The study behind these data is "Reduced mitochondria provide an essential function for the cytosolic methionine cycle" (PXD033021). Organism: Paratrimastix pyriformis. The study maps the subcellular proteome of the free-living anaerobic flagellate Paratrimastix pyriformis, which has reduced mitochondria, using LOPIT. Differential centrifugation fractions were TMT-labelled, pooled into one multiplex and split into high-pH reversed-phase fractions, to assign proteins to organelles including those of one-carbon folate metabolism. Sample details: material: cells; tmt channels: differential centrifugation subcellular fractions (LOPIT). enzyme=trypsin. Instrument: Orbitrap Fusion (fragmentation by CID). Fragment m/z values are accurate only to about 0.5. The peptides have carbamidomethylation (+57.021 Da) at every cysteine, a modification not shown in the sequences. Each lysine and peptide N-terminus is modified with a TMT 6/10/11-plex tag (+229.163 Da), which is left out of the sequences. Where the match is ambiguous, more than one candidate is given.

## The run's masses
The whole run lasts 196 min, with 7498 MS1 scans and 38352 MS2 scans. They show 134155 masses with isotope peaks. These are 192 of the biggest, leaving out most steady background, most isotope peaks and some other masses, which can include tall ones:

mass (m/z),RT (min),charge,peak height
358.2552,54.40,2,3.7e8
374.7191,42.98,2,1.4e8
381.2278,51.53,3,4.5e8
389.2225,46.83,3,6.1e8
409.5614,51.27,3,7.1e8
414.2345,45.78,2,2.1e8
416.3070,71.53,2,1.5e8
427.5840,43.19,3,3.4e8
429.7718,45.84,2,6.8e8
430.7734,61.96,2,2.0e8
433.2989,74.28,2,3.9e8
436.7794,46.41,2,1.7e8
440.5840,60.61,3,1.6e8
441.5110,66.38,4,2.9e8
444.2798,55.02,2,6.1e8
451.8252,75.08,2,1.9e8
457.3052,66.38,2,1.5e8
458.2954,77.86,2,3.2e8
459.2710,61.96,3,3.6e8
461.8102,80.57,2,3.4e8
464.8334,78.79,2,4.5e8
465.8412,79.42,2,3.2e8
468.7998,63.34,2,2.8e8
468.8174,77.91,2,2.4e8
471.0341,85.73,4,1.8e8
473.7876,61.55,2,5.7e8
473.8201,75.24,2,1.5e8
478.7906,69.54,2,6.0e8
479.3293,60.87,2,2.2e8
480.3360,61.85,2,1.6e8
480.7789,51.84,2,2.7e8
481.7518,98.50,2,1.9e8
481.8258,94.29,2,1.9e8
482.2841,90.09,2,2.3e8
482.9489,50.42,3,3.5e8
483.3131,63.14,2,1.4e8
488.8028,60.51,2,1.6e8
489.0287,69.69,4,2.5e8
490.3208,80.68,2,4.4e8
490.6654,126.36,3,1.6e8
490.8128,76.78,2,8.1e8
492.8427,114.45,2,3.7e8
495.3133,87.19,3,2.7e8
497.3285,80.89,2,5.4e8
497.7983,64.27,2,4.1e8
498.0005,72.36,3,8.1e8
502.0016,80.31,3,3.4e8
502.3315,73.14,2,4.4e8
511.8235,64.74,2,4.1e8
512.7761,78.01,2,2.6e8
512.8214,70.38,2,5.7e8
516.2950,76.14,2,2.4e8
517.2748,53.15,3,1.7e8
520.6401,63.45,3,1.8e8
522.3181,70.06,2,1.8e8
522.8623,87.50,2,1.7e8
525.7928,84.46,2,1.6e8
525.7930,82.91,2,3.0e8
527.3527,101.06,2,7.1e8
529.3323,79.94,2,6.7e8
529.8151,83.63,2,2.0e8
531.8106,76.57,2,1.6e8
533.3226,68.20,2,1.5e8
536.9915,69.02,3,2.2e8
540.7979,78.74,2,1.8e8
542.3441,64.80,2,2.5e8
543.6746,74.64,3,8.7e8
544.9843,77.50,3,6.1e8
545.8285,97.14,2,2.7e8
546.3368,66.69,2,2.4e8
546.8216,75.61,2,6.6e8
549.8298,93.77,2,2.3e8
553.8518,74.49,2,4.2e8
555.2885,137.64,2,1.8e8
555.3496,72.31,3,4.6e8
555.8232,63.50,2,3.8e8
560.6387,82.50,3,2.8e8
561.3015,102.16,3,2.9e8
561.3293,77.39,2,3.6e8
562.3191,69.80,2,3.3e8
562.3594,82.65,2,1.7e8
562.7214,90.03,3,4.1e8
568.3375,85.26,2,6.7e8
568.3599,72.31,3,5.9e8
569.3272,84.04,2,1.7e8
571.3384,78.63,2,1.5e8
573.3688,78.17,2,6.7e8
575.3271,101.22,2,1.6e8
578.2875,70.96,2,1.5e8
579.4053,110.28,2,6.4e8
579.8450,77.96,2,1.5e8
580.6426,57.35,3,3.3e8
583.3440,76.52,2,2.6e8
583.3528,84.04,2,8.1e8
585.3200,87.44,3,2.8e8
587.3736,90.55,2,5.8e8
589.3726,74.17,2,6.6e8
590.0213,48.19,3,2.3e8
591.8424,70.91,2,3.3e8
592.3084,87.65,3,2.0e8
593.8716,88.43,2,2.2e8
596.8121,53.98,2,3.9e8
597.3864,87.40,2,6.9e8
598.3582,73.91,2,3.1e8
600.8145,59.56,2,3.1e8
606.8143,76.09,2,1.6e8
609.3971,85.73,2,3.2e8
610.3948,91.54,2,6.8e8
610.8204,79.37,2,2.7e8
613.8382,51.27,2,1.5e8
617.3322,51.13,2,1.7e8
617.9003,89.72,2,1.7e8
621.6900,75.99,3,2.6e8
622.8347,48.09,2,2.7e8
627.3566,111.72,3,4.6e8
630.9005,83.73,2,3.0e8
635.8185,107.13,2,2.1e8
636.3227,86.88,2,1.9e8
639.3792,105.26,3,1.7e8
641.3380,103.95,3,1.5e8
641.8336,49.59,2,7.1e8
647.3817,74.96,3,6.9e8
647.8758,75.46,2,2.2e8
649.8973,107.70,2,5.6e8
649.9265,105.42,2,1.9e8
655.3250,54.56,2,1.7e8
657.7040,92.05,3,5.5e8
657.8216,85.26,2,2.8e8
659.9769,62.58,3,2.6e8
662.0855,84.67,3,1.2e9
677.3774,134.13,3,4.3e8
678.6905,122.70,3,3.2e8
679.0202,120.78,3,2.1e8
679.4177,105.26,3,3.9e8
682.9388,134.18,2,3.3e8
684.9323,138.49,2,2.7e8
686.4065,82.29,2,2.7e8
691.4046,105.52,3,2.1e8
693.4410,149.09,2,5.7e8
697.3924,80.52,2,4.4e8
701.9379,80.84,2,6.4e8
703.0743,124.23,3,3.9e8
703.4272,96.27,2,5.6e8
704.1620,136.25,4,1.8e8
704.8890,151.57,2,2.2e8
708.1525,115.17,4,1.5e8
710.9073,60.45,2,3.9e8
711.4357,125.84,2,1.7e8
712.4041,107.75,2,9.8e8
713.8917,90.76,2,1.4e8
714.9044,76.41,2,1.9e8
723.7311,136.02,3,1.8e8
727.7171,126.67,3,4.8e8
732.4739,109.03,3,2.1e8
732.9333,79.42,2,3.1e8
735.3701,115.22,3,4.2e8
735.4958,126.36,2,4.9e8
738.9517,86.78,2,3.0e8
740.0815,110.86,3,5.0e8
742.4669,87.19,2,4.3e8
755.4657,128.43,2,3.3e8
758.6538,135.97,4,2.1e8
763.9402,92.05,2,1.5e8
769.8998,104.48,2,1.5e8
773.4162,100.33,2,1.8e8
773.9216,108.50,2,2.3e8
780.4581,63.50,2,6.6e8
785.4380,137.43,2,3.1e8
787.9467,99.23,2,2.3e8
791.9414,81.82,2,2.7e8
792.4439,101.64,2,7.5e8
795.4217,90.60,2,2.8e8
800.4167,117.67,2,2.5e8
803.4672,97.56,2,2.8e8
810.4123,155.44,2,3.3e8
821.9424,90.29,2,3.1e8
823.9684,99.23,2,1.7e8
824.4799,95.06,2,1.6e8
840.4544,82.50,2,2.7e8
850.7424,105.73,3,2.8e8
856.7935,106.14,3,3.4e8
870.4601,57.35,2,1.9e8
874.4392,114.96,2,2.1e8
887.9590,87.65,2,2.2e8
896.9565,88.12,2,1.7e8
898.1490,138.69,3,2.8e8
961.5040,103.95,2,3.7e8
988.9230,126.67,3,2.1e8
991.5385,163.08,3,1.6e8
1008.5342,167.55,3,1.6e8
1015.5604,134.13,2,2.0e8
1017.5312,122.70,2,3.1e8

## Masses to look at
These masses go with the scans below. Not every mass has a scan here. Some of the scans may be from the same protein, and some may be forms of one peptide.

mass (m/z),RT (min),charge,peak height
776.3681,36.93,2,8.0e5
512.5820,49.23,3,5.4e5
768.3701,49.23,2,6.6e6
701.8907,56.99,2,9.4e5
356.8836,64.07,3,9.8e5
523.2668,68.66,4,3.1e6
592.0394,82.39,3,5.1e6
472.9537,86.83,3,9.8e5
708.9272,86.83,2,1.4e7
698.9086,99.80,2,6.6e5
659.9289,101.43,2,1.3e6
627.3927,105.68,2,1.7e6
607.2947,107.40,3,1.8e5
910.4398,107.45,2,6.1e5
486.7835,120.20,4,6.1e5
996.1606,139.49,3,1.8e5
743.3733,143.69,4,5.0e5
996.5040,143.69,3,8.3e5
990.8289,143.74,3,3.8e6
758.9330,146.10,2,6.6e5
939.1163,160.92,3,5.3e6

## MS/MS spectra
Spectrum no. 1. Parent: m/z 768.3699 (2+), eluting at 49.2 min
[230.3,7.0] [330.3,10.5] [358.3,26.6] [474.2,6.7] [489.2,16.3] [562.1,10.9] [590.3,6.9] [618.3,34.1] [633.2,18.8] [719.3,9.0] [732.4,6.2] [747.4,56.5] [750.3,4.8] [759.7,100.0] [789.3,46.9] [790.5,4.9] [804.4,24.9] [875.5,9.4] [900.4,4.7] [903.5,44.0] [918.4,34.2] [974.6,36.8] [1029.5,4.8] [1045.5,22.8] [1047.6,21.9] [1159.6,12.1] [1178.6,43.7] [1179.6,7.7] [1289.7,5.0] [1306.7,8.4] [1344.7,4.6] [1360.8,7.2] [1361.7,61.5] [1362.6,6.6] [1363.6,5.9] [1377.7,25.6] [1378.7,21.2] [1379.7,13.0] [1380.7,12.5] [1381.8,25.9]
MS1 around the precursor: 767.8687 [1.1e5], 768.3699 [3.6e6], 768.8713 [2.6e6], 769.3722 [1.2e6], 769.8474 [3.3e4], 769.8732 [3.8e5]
Call: QMEEGVAANSDR
Probability correct: 0.99
Protein: V-type proton ATPase subunit G (PAPYR_2501, A0ABQ8URV0)
Ions assigned:
| m/z | ion |
|---|---|
| 562.1 | y5 |
| 633.2 | y6 |
| 732.4 | y7 |
| 789.3 | y8 |
| 918.4 | y9 |
| 1047.6 | y10 |
| 1178.6 | y11 |
| 358.3 | b1 |
| 489.2 | b2 |
| 618.3 | b3 |
| 747.4 | b4 |
| 804.4 | b5 |
| 903.5 | b6 |
| 974.6 | b7 |
| 1045.5 | b8 |
| 1159.6 | b9 |
| 1361.7 | b11 |
| 474.2 | y4-NH3 |
| 900.4 | y9-H2O |
| 1029.5 | y10-H2O |
| 1344.7 | b11-NH3 |
| 330.3 | a1 |
| 590.3 | a3 |
| 719.3 | a4 |
| 875.5 | a6 |
| 759.7 | p-H2O^2 |
| 790.5 | y8 13C |
| 1179.6 | y11 13C |
| 1362.6 | b11 13C |

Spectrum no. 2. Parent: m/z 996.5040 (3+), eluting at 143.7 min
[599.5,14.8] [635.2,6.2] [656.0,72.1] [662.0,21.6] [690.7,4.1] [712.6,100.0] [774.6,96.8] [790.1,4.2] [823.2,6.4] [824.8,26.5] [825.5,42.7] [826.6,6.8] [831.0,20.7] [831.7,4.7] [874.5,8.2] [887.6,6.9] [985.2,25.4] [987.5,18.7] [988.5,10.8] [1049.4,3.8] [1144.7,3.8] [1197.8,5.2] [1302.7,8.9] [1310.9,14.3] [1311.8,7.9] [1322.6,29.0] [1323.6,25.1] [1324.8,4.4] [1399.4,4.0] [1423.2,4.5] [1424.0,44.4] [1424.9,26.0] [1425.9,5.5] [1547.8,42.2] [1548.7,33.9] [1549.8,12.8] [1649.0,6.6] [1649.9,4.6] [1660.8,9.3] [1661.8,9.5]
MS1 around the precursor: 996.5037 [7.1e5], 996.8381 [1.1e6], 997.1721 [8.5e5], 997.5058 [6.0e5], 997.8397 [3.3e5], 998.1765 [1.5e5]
Call: LNECGALPLILPGAPTEGDGM(+15.99)SNMQR selected as M+1
Probability correct: 0.60
Could also be: LNECGALPLILPGAPTEGDGMSNM(+15.99)QR selected as M+1 (0.10); LNECGALPLILPGAPTEGDGMSN(+0.98)M(+15.99)QR (0.10)
Protein: HECT E3 ubiquitin ligase (PAPYR_11101, A0ABQ8U8Q8)
Ions assigned, assuming the first:
| m/z | ion |
|---|---|
| 635.2 | y5 |
| 1322.6 | y25^2 |
| 874.5 | b6 |
| 987.5 | b7 |
| 1197.8 | b9 |
| 599.5 | b9^2 |
| 1310.9 | b10 |
| 656.0 | b10^2 |
| 1424.0 | b11 |
| 712.6 | b11^2 |
| 1649.0 | b14 |
| 825.5 | b14^2 |
| 988.5 | b7 13C |
| 1311.8 | b10 13C |
| 1424.9 | b11 13C |
| 1649.9 | b14 13C |

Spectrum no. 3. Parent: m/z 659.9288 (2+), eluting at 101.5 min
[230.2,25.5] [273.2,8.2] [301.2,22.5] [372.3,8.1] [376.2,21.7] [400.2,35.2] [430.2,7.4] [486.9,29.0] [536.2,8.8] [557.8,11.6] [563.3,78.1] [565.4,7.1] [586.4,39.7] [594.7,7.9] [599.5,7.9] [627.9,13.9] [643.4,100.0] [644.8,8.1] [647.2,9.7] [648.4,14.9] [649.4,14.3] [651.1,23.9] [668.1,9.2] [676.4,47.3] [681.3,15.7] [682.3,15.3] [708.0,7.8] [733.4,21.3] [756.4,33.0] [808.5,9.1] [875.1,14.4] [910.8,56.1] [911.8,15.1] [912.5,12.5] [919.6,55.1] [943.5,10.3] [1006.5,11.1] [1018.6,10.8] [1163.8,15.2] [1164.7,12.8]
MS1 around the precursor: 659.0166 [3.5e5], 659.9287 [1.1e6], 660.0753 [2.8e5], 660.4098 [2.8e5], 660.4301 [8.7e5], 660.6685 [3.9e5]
Call: AVYIGPLK
Probability correct: 0.99
Protein: DExH-box ATP-dependent RNA helicase DExH14 (PAPYR_865, A0ABQ8UVX9)
Ions assigned:
| m/z | ion |
|---|---|
| 376.2 | y1 |
| 586.4 | y3 |
| 643.4 | y4 |
| 756.4 | y5 |
| 919.6 | y6 |
| 1018.6 | y7 |
| 301.2 | b1 |
| 400.2 | b2 |
| 563.3 | b3 |
| 676.4 | b4 |
| 733.4 | b5 |
| 943.5 | b7 |
| 273.2 | a1 |
| 372.3 | a2 |
| 648.4 | a4 |
| 651.1 | p-H2O^2 |

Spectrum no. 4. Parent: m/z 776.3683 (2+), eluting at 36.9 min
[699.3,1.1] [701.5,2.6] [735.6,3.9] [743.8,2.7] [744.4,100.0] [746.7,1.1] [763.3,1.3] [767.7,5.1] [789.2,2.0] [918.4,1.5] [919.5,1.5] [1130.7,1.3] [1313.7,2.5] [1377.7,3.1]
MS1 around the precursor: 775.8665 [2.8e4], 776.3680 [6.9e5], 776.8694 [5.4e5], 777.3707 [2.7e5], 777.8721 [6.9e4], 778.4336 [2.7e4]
Relative to scan 1, the neutral mass is about 16.00 Da heavier. Shared peaks include that scan's y8. Shifted by that mass: scan 1's b4 to 763.3, b11 to 1377.7.
Call: QM(+15.99)EEGVAANSDR
Probability correct: 0.90
Protein: V-type proton ATPase subunit G (PAPYR_2501, A0ABQ8URV0)
Ions assigned:
| m/z | ion |
|---|---|
| 789.2 | y8 |
| 763.3 | b4 |
| 1377.7 | b11 |

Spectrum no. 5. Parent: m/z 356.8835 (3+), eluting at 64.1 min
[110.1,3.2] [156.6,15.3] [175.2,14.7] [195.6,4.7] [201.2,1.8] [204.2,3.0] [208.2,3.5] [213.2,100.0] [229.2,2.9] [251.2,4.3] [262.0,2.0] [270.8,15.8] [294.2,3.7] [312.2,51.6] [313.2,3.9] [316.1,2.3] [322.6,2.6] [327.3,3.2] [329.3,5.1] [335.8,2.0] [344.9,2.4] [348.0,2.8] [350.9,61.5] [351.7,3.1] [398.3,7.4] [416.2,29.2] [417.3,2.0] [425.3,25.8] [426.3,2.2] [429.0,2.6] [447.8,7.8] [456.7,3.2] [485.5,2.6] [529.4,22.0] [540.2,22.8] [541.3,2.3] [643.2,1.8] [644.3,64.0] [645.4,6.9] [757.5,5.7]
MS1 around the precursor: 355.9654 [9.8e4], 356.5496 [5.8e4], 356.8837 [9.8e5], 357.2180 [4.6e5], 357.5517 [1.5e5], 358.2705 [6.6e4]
Call: VSLDLHR
Probability correct: 0.99
Protein: V-type proton ATPase subunit G (PAPYR_2501, A0ABQ8URV0)
Ions assigned:
| m/z | ion |
|---|---|
| 175.2 | y1 |
| 312.2 | y2 |
| 156.6 | y2^2 |
| 425.3 | y3 |
| 213.2 | y3^2 |
| 540.2 | y4 |
| 270.8 | y4^2 |
| 327.3 | y5^2 |
| 329.3 | b1 |
| 416.2 | b2 |
| 529.4 | b3 |
| 644.3 | b4 |
| 322.6 | b4^2 |
| 757.5 | b5 |
| 447.8 | b6^2 |
| 294.2 | y2-H2O |
| 398.3 | b2-H2O |
| 350.9 | p-H2O^3 |
| 110.1 | imm. H |
| 417.3 | b2 13C |
| 426.3 | y3 13C |
| 541.3 | y4 13C |
| 645.4 | b4 13C |

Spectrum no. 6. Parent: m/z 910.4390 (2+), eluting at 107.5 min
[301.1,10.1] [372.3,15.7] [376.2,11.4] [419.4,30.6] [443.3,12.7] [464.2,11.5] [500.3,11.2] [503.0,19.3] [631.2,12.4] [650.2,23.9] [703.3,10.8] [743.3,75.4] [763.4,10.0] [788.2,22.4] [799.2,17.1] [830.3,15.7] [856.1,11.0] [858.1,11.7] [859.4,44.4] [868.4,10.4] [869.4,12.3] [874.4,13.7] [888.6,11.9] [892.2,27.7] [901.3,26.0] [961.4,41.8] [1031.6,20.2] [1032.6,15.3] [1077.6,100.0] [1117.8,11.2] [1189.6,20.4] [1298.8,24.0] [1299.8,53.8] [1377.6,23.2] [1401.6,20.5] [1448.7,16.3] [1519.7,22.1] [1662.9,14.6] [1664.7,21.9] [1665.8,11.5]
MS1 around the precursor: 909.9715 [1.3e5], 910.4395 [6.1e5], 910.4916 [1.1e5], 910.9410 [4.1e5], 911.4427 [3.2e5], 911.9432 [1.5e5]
Call: AAAGGADSMPMPDMLR
Probability correct: 0.99
Protein: DExH-box ATP-dependent RNA helicase DExH14 (PAPYR_865, A0ABQ8UVX9)
Ions assigned:
| m/z | ion |
|---|---|
| 419.4 | y3 |
| 631.2 | y5 |
| 859.4 | y7 |
| 1077.6 | y9 |
| 1377.6 | y13 |
| 1448.7 | y14 |
| 1519.7 | y15 |
| 301.1 | b1 |
| 372.3 | b2 |
| 443.3 | b3 |
| 500.3 | b4 |
| 743.3 | b7 |
| 830.3 | b8 |
| 961.4 | b9 |
| 1189.6 | b11 |
| 1401.6 | b13 |
| 901.3 | p-H2O^2 |

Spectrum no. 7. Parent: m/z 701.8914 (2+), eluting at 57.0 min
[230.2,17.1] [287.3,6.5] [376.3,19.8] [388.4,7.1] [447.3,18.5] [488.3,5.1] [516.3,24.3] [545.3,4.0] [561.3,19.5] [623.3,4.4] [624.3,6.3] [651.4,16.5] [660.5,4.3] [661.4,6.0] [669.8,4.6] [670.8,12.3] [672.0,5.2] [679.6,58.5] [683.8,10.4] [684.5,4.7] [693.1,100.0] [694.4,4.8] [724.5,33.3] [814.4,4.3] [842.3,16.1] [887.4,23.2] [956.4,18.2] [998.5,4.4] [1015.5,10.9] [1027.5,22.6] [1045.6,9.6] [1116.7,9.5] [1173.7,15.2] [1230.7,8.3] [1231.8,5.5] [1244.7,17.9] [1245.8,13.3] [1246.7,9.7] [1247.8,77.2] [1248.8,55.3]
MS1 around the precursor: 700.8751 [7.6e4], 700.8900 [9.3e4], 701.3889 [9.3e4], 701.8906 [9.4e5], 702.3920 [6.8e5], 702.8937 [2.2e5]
Call: GTQYYNAK
Probability correct: 0.99
Protein: DExH-box ATP-dependent RNA helicase DExH14 (PAPYR_865, A0ABQ8UVX9)
Ions assigned:
| m/z | ion |
|---|---|
| 376.3 | y1 |
| 447.3 | y2 |
| 561.3 | y3 |
| 724.5 | y4 |
| 887.4 | y5 |
| 1015.5 | y6 |
| 1116.7 | y7 |
| 287.3 | b1 |
| 388.4 | b2 |
| 516.3 | b3 |
| 679.6 | b4 |
| 842.3 | b5 |
| 956.4 | b6 |
| 1027.5 | b7 |
| 998.5 | y6-NH3 |
| 661.4 | b4-H2O |
| 488.3 | a3 |
| 651.4 | a4 |
| 814.4 | a5 |
| 693.1 | p-H2O^2 |

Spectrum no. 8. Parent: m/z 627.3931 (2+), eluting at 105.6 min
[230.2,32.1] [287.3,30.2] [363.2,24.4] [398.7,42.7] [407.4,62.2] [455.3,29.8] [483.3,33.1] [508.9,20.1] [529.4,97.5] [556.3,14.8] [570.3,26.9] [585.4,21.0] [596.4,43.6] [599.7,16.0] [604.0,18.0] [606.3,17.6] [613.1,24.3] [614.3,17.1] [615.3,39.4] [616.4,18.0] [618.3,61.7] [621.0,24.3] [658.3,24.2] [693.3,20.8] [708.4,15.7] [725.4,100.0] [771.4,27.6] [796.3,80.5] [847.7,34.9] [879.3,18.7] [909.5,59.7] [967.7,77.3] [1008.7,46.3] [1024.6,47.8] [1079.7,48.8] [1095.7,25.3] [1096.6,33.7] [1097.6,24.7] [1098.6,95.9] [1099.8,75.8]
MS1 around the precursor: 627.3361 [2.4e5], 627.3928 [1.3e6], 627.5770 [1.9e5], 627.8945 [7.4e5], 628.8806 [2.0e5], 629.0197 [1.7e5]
Call: GPVIEALVAR
Probability correct: 0.99
Protein: DExH-box ATP-dependent RNA helicase DExH14 (PAPYR_865, A0ABQ8UVX9)
Ions assigned:
| m/z | ion |
|---|---|
| 529.4 | y5 |
| 658.3 | y6 |
| 771.4 | y7 |
| 967.7 | y9 |
| 287.3 | b1 |
| 483.3 | b3 |
| 596.4 | b4 |
| 725.4 | b5 |
| 796.3 | b6 |
| 909.5 | b7 |
| 1008.7 | b8 |
| 1079.7 | b9 |
| 455.3 | a3 |
| 618.3 | p-H2O^2 |

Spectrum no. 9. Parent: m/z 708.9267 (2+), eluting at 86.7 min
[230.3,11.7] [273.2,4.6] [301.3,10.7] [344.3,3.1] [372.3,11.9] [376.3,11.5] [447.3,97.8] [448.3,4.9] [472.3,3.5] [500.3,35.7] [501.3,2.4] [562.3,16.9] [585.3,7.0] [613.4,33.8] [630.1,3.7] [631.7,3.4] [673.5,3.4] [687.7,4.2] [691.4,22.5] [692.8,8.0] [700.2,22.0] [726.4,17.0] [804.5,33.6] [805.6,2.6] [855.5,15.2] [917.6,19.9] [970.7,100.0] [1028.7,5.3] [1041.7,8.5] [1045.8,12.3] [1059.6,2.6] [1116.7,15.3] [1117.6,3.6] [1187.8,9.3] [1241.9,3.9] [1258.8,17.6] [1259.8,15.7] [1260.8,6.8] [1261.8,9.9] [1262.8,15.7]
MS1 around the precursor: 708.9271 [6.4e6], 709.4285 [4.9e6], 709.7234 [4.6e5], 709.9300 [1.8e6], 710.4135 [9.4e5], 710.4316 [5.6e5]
Call: AAQIIEDAK
Probability correct: 0.99
Protein: V-type proton ATPase subunit G (PAPYR_2501, A0ABQ8URV0)
Ions assigned:
| m/z | ion |
|---|---|
| 376.3 | y1 |
| 447.3 | y2 |
| 562.3 | y3 |
| 691.4 | y4 |
| 804.5 | y5 |
| 917.6 | y6 |
| 1045.8 | y7 |
| 1116.7 | y8 |
| 301.3 | b1 |
| 372.3 | b2 |
| 500.3 | b3 |
| 613.4 | b4 |
| 726.4 | b5 |
| 855.5 | b6 |
| 970.7 | b7 |
| 1041.7 | b8 |
| 673.5 | y4-H2O |
| 1028.7 | y7-NH3 |
| 273.2 | a1 |
| 344.3 | a2 |
| 472.3 | a3 |
| 585.3 | a4 |
| 700.2 | p-H2O^2 |
| 448.3 | y2 13C |
| 501.3 | b3 13C |
| 805.6 | y5 13C |
| 1117.6 | y8 13C |

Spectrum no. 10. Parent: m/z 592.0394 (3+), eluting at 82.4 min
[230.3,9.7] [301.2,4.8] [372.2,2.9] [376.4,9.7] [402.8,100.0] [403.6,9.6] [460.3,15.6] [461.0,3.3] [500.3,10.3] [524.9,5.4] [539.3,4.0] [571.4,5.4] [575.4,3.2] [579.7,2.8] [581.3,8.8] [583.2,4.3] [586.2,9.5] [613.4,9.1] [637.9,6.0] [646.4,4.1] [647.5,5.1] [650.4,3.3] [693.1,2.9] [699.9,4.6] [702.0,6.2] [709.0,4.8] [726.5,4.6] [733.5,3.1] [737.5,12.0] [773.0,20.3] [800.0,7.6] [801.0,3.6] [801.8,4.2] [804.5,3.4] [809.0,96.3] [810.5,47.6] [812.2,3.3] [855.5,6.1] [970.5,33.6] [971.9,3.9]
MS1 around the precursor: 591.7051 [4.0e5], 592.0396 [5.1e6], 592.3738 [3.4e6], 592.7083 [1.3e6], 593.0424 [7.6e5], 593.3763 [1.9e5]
Relative to scan 9, the neutral mass is about 357.26 Da heavier. The peaks in common include that scan's b1, b2, b3, b4, b5, b6, b7 and y1. Shifted by that mass: scan 9's y2 to 804.5 (y3 here).
Call: AAQIIEDAKK
Probability correct: 0.99
Protein: V-type proton ATPase subunit G (PAPYR_2501, A0ABQ8URV0)
Ions assigned:
| m/z | ion |
|---|---|
| 376.4 | y1 |
| 733.5 | y2 |
| 804.5 | y3 |
| 402.8 | y3^2 |
| 460.3 | y4^2 |
| 524.9 | y5^2 |
| 581.3 | y6^2 |
| 637.9 | y7^2 |
| 702.0 | y8^2 |
| 737.5 | y9^2 |
| 301.2 | b1 |
| 372.2 | b2 |
| 500.3 | b3 |
| 613.4 | b4 |
| 726.5 | b5 |
| 855.5 | b6 |
| 970.5 | b7 |
| 699.9 | b9^2 |
| 586.2 | p-H2O^3 |

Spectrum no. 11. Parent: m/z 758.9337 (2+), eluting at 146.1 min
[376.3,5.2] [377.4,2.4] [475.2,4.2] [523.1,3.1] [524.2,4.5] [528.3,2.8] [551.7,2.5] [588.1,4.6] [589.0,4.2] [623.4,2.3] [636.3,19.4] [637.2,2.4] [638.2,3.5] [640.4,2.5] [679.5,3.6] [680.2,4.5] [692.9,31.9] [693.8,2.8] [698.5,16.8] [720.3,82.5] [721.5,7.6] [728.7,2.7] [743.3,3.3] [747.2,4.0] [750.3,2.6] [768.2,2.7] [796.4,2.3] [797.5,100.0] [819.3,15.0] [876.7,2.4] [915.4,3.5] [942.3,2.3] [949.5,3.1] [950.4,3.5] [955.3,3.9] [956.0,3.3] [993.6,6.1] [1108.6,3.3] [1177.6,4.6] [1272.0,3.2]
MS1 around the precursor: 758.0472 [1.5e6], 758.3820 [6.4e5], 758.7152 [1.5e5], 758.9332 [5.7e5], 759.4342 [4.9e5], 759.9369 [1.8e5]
Call: GLQAVVPVDYLN
Probability correct: 0.99
Protein: HECT E3 ubiquitin ligase (PAPYR_11101, A0ABQ8U8Q8)
Ions assigned:
| m/z | ion |
|---|---|
| 524.2 | y4 |
| 720.3 | y6 |
| 819.3 | y7 |
| 528.3 | b3 |
| 698.5 | b5 |
| 797.5 | b6 |
| 993.6 | b8 |
| 1108.6 | b9 |
| 876.7 | b7-H2O |
| 721.5 | y6 13C |

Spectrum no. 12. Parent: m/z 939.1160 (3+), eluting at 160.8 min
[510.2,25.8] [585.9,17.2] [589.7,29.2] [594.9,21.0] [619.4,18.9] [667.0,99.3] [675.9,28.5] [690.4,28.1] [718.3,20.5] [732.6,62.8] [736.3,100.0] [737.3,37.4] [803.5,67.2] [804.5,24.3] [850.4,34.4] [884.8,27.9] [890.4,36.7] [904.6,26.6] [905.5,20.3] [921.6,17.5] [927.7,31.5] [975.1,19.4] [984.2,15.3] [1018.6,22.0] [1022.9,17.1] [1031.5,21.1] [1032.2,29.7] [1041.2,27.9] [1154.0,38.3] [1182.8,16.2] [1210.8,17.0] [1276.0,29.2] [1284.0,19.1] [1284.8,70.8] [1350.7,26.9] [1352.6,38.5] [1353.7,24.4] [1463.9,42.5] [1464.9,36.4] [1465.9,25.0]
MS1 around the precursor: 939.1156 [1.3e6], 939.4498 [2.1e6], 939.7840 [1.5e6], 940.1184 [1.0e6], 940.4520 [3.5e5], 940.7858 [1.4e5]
Call: LLYAITNCTAIDNDGTNPEGGFTE
Probability correct: 0.90
Protein: HECT E3 ubiquitin ligase (PAPYR_11101, A0ABQ8U8Q8)
Ions assigned:
| m/z | ion |
|---|---|
| 510.2 | y5 |
| 736.3 | y7 |
| 850.4 | y8 |
| 1352.6 | y13 |
| 619.4 | b3 |
| 690.4 | b4 |
| 803.5 | b5 |
| 904.6 | b6 |
| 1018.6 | b7 |
| 1350.7 | b10 |
| 675.9 | b10^2 |
| 1463.9 | b11 |
| 732.6 | b11^2 |
| 1154.0 | b19^2 |
| 1210.8 | b21^2 |
| 1284.0 | b22^2 |
| 718.3 | y7-H2O |
| 1031.5 | b17-H2O^2 |
| 737.3 | y7 13C |
| 804.5 | b5 13C |
| 1353.7 | y13 13C |
| 1464.9 | b11 13C |

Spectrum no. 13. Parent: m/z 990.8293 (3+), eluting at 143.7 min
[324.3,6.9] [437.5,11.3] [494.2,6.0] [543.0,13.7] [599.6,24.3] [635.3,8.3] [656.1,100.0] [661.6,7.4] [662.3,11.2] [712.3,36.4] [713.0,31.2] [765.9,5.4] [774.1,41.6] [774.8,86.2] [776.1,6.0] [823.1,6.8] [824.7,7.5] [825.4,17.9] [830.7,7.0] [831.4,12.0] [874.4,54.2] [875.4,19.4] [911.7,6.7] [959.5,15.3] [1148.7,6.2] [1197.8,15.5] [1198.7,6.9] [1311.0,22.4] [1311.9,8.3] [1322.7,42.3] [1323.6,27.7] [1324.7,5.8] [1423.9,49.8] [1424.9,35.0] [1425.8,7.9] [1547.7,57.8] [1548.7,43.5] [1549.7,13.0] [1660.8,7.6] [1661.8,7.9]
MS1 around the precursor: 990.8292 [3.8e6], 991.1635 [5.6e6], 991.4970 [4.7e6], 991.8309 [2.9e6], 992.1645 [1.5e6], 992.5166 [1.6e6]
Call: LNECGALPLILPGAPTEGDGMSNMQR
Probability correct: 0.90
Protein: HECT E3 ubiquitin ligase (PAPYR_11101, A0ABQ8U8Q8)
Ions assigned:
| m/z | ion |
|---|---|
| 635.3 | y5 |
| 1322.7 | y12 |
| 1547.7 | y15 |
| 774.8 | y15^2 |
| 1660.8 | y16 |
| 874.4 | b6 |
| 543.0 | b8^2 |
| 1197.8 | b9 |
| 599.6 | b9^2 |
| 1311.0 | b10 |
| 656.1 | b10^2 |
| 1423.9 | b11 |
| 825.4 | b14^2 |
| 959.5 | a7 |
| 875.4 | b6 13C |
| 1198.7 | b9 13C |
| 1311.9 | b10 13C |
| 1323.6 | y12 13C |
| 1424.9 | b11 13C |
| 1548.7 | y15 13C |
| 1661.8 | y16 13C |

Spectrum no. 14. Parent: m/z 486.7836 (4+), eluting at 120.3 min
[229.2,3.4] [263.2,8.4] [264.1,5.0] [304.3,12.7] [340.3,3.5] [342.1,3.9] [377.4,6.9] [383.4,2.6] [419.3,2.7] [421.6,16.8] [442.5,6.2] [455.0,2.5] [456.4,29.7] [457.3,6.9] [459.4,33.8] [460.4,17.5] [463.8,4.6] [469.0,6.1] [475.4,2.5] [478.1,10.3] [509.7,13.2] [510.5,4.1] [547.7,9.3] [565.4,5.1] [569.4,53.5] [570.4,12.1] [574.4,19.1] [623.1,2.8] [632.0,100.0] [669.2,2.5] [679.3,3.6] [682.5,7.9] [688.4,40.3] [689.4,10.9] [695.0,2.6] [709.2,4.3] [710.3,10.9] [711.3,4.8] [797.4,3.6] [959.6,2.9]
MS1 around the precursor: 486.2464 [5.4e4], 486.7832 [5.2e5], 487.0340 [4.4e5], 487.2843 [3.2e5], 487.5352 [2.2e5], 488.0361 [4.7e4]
Call: LLILDEVHLLHDER
Probability correct: 0.99
Protein: DExH-box ATP-dependent RNA helicase DExH14 (PAPYR_865, A0ABQ8UVX9)
Ions assigned:
| m/z | ion |
|---|---|
| 304.3 | y2 |
| 419.3 | y3 |
| 669.2 | y5 |
| 574.4 | y9^2 |
| 632.0 | y10^2 |
| 421.6 | y10^3 |
| 688.4 | y11^2 |
| 459.4 | y11^3 |
| 456.4 | b2 |
| 569.4 | b3 |
| 682.5 | b4 |
| 797.4 | b5 |
| 695.0 | b10^2 |
| 547.7 | b12^3 |
| 509.7 | y8^2 or b11^3 |
| 457.3 | b2 13C |
| 570.4 | b3 13C |

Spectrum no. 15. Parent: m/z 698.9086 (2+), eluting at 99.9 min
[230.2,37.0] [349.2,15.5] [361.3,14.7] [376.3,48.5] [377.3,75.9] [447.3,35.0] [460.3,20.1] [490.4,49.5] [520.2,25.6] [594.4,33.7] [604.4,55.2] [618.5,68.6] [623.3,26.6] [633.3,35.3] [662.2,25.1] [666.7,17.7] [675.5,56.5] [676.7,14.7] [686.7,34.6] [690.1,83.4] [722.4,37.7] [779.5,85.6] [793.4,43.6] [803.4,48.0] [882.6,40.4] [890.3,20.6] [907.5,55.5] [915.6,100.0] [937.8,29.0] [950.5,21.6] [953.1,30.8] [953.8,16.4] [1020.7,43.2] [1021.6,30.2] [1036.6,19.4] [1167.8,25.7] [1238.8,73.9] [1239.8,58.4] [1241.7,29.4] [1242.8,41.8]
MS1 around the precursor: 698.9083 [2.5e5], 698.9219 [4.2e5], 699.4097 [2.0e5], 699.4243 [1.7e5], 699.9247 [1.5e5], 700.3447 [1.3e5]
Call: MVYVAPMK
Probability correct: 0.99
Protein: DExH-box ATP-dependent RNA helicase DExH14 (PAPYR_865, A0ABQ8UVX9)
Ions assigned:
| m/z | ion |
|---|---|
| 376.3 | y1 |
| 604.4 | y3 |
| 675.5 | y4 |
| 1036.6 | y7 |
| 361.3 | b1 |
| 460.3 | b2 |
| 623.3 | b3 |
| 722.4 | b4 |
| 793.4 | b5 |
| 690.1 | p-H2O^2 |

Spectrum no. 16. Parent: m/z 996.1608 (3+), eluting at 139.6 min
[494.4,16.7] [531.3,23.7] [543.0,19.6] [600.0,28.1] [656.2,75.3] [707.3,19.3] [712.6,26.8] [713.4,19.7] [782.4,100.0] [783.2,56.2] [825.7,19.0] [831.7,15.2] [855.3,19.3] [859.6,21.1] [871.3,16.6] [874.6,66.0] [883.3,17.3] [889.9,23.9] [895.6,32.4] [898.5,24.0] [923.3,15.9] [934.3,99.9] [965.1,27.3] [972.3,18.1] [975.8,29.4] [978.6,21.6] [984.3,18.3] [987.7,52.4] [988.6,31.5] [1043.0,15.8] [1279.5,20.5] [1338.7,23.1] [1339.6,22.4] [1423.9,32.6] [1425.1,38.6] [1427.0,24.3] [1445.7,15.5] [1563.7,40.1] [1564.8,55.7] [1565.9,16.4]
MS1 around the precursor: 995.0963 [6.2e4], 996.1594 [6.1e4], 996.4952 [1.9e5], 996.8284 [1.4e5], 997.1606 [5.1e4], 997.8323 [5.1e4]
Call: LNECGALPLILPGAPTEGDGM(+15.99)SNMQR
Probability correct: 0.35
Could also be: LNECGALPLILPGAPTEGDGMSNM(+15.99)QR (0.25)
The fragments leave the site open.
Protein: HECT E3 ubiquitin ligase (PAPYR_11101, A0ABQ8U8Q8), if the peptide is right
Ions assigned, assuming the first:
| m/z | ion |
|---|---|
| 782.4 | y6 |
| 1338.7 | y12 |
| 1563.7 | y15 |
| 895.6 | y17^2 |
| 874.6 | b6 |
| 987.7 | b7 |
| 494.4 | b7^2 |
| 543.0 | b8^2 |
| 656.2 | b10^2 |
| 1423.9 | b11 |
| 712.6 | b11^2 |
| 531.3 | y4-NH3 |
| 783.2 | y6 13C |
| 988.6 | b7 13C |
| 1339.6 | y12 13C |

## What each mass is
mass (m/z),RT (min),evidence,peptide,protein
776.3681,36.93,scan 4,QM(+15.99)EEGVAANSDR,V-type proton ATPase subunit G (A0ABQ8URV0)
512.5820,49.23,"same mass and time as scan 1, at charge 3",QMEEGVAANSDR,V-type proton ATPase subunit G (A0ABQ8URV0)
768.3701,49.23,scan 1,QMEEGVAANSDR,V-type proton ATPase subunit G (A0ABQ8URV0)
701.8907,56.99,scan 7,GTQYYNAK,DExH-box ATP-dependent RNA helicase DExH14 (A0ABQ8UVX9)
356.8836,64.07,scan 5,VSLDLHR,V-type proton ATPase subunit G (A0ABQ8URV0)
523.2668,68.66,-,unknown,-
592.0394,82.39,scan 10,AAQIIEDAKK,V-type proton ATPase subunit G (A0ABQ8URV0)
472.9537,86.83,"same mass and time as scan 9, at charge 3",AAQIIEDAK,V-type proton ATPase subunit G (A0ABQ8URV0)
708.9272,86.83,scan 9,AAQIIEDAK,V-type proton ATPase subunit G (A0ABQ8URV0)
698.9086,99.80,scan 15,MVYVAPMK,DExH-box ATP-dependent RNA helicase DExH14 (A0ABQ8UVX9)
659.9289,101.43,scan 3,AVYIGPLK,DExH-box ATP-dependent RNA helicase DExH14 (A0ABQ8UVX9)
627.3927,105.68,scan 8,GPVIEALVAR,DExH-box ATP-dependent RNA helicase DExH14 (A0ABQ8UVX9)
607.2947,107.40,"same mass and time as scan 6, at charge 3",AAAGGADSMPMPDMLR,DExH-box ATP-dependent RNA helicase DExH14 (A0ABQ8UVX9)
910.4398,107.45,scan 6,AAAGGADSMPMPDMLR,DExH-box ATP-dependent RNA helicase DExH14 (A0ABQ8UVX9)
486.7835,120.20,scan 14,LLILDEVHLLHDER,DExH-box ATP-dependent RNA helicase DExH14 (A0ABQ8UVX9)
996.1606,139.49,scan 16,LNECGALPLILPGAPTEGDGM(+15.99)SNMQR (only a guess),"HECT E3 ubiquitin ligase (A0ABQ8U8Q8), if the peptide is right"
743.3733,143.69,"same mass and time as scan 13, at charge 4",LNECGALPLILPGAPTEGDGMSNMQR,HECT E3 ubiquitin ligase (A0ABQ8U8Q8)
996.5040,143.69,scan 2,LNECGALPLILPGAPTEGDGM(+15.99)SNMQR selected as M+1 (modification uncertain),HECT E3 ubiquitin ligase (A0ABQ8U8Q8)
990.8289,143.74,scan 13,LNECGALPLILPGAPTEGDGMSNMQR,HECT E3 ubiquitin ligase (A0ABQ8U8Q8)
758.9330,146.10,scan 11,GLQAVVPVDYLN,HECT E3 ubiquitin ligase (A0ABQ8U8Q8)
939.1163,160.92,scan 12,LLYAITNCTAIDNDGTNPEGGFTE,HECT E3 ubiquitin ligase (A0ABQ8U8Q8)

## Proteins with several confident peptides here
- Scans 1, 4, 5, 9 and 10: 4 peptides of V-type proton ATPase subunit G (PAPYR_2501, A0ABQ8URV0). These scans cover residues 27-36, 92-103 and 115-121 of its 125 residues.
- Scans 2, 11, 12 and 13: 3 peptides of HECT E3 ubiquitin ligase (PAPYR_11101, A0ABQ8U8Q8). These scans cover residues 3392-3417, 3432-3443 and 3559-3582 of its 3582 residues. Scan 16 may belong here too.
- Scans 3, 6, 7, 8, 14 and 15: 6 peptides of DExH-box ATP-dependent RNA helicase DExH14 (PAPYR_865, A0ABQ8UVX9). These scans cover residues 547-554, 620-643, 843-850, 1363-1370 and 1824-1839 of its 2067 residues.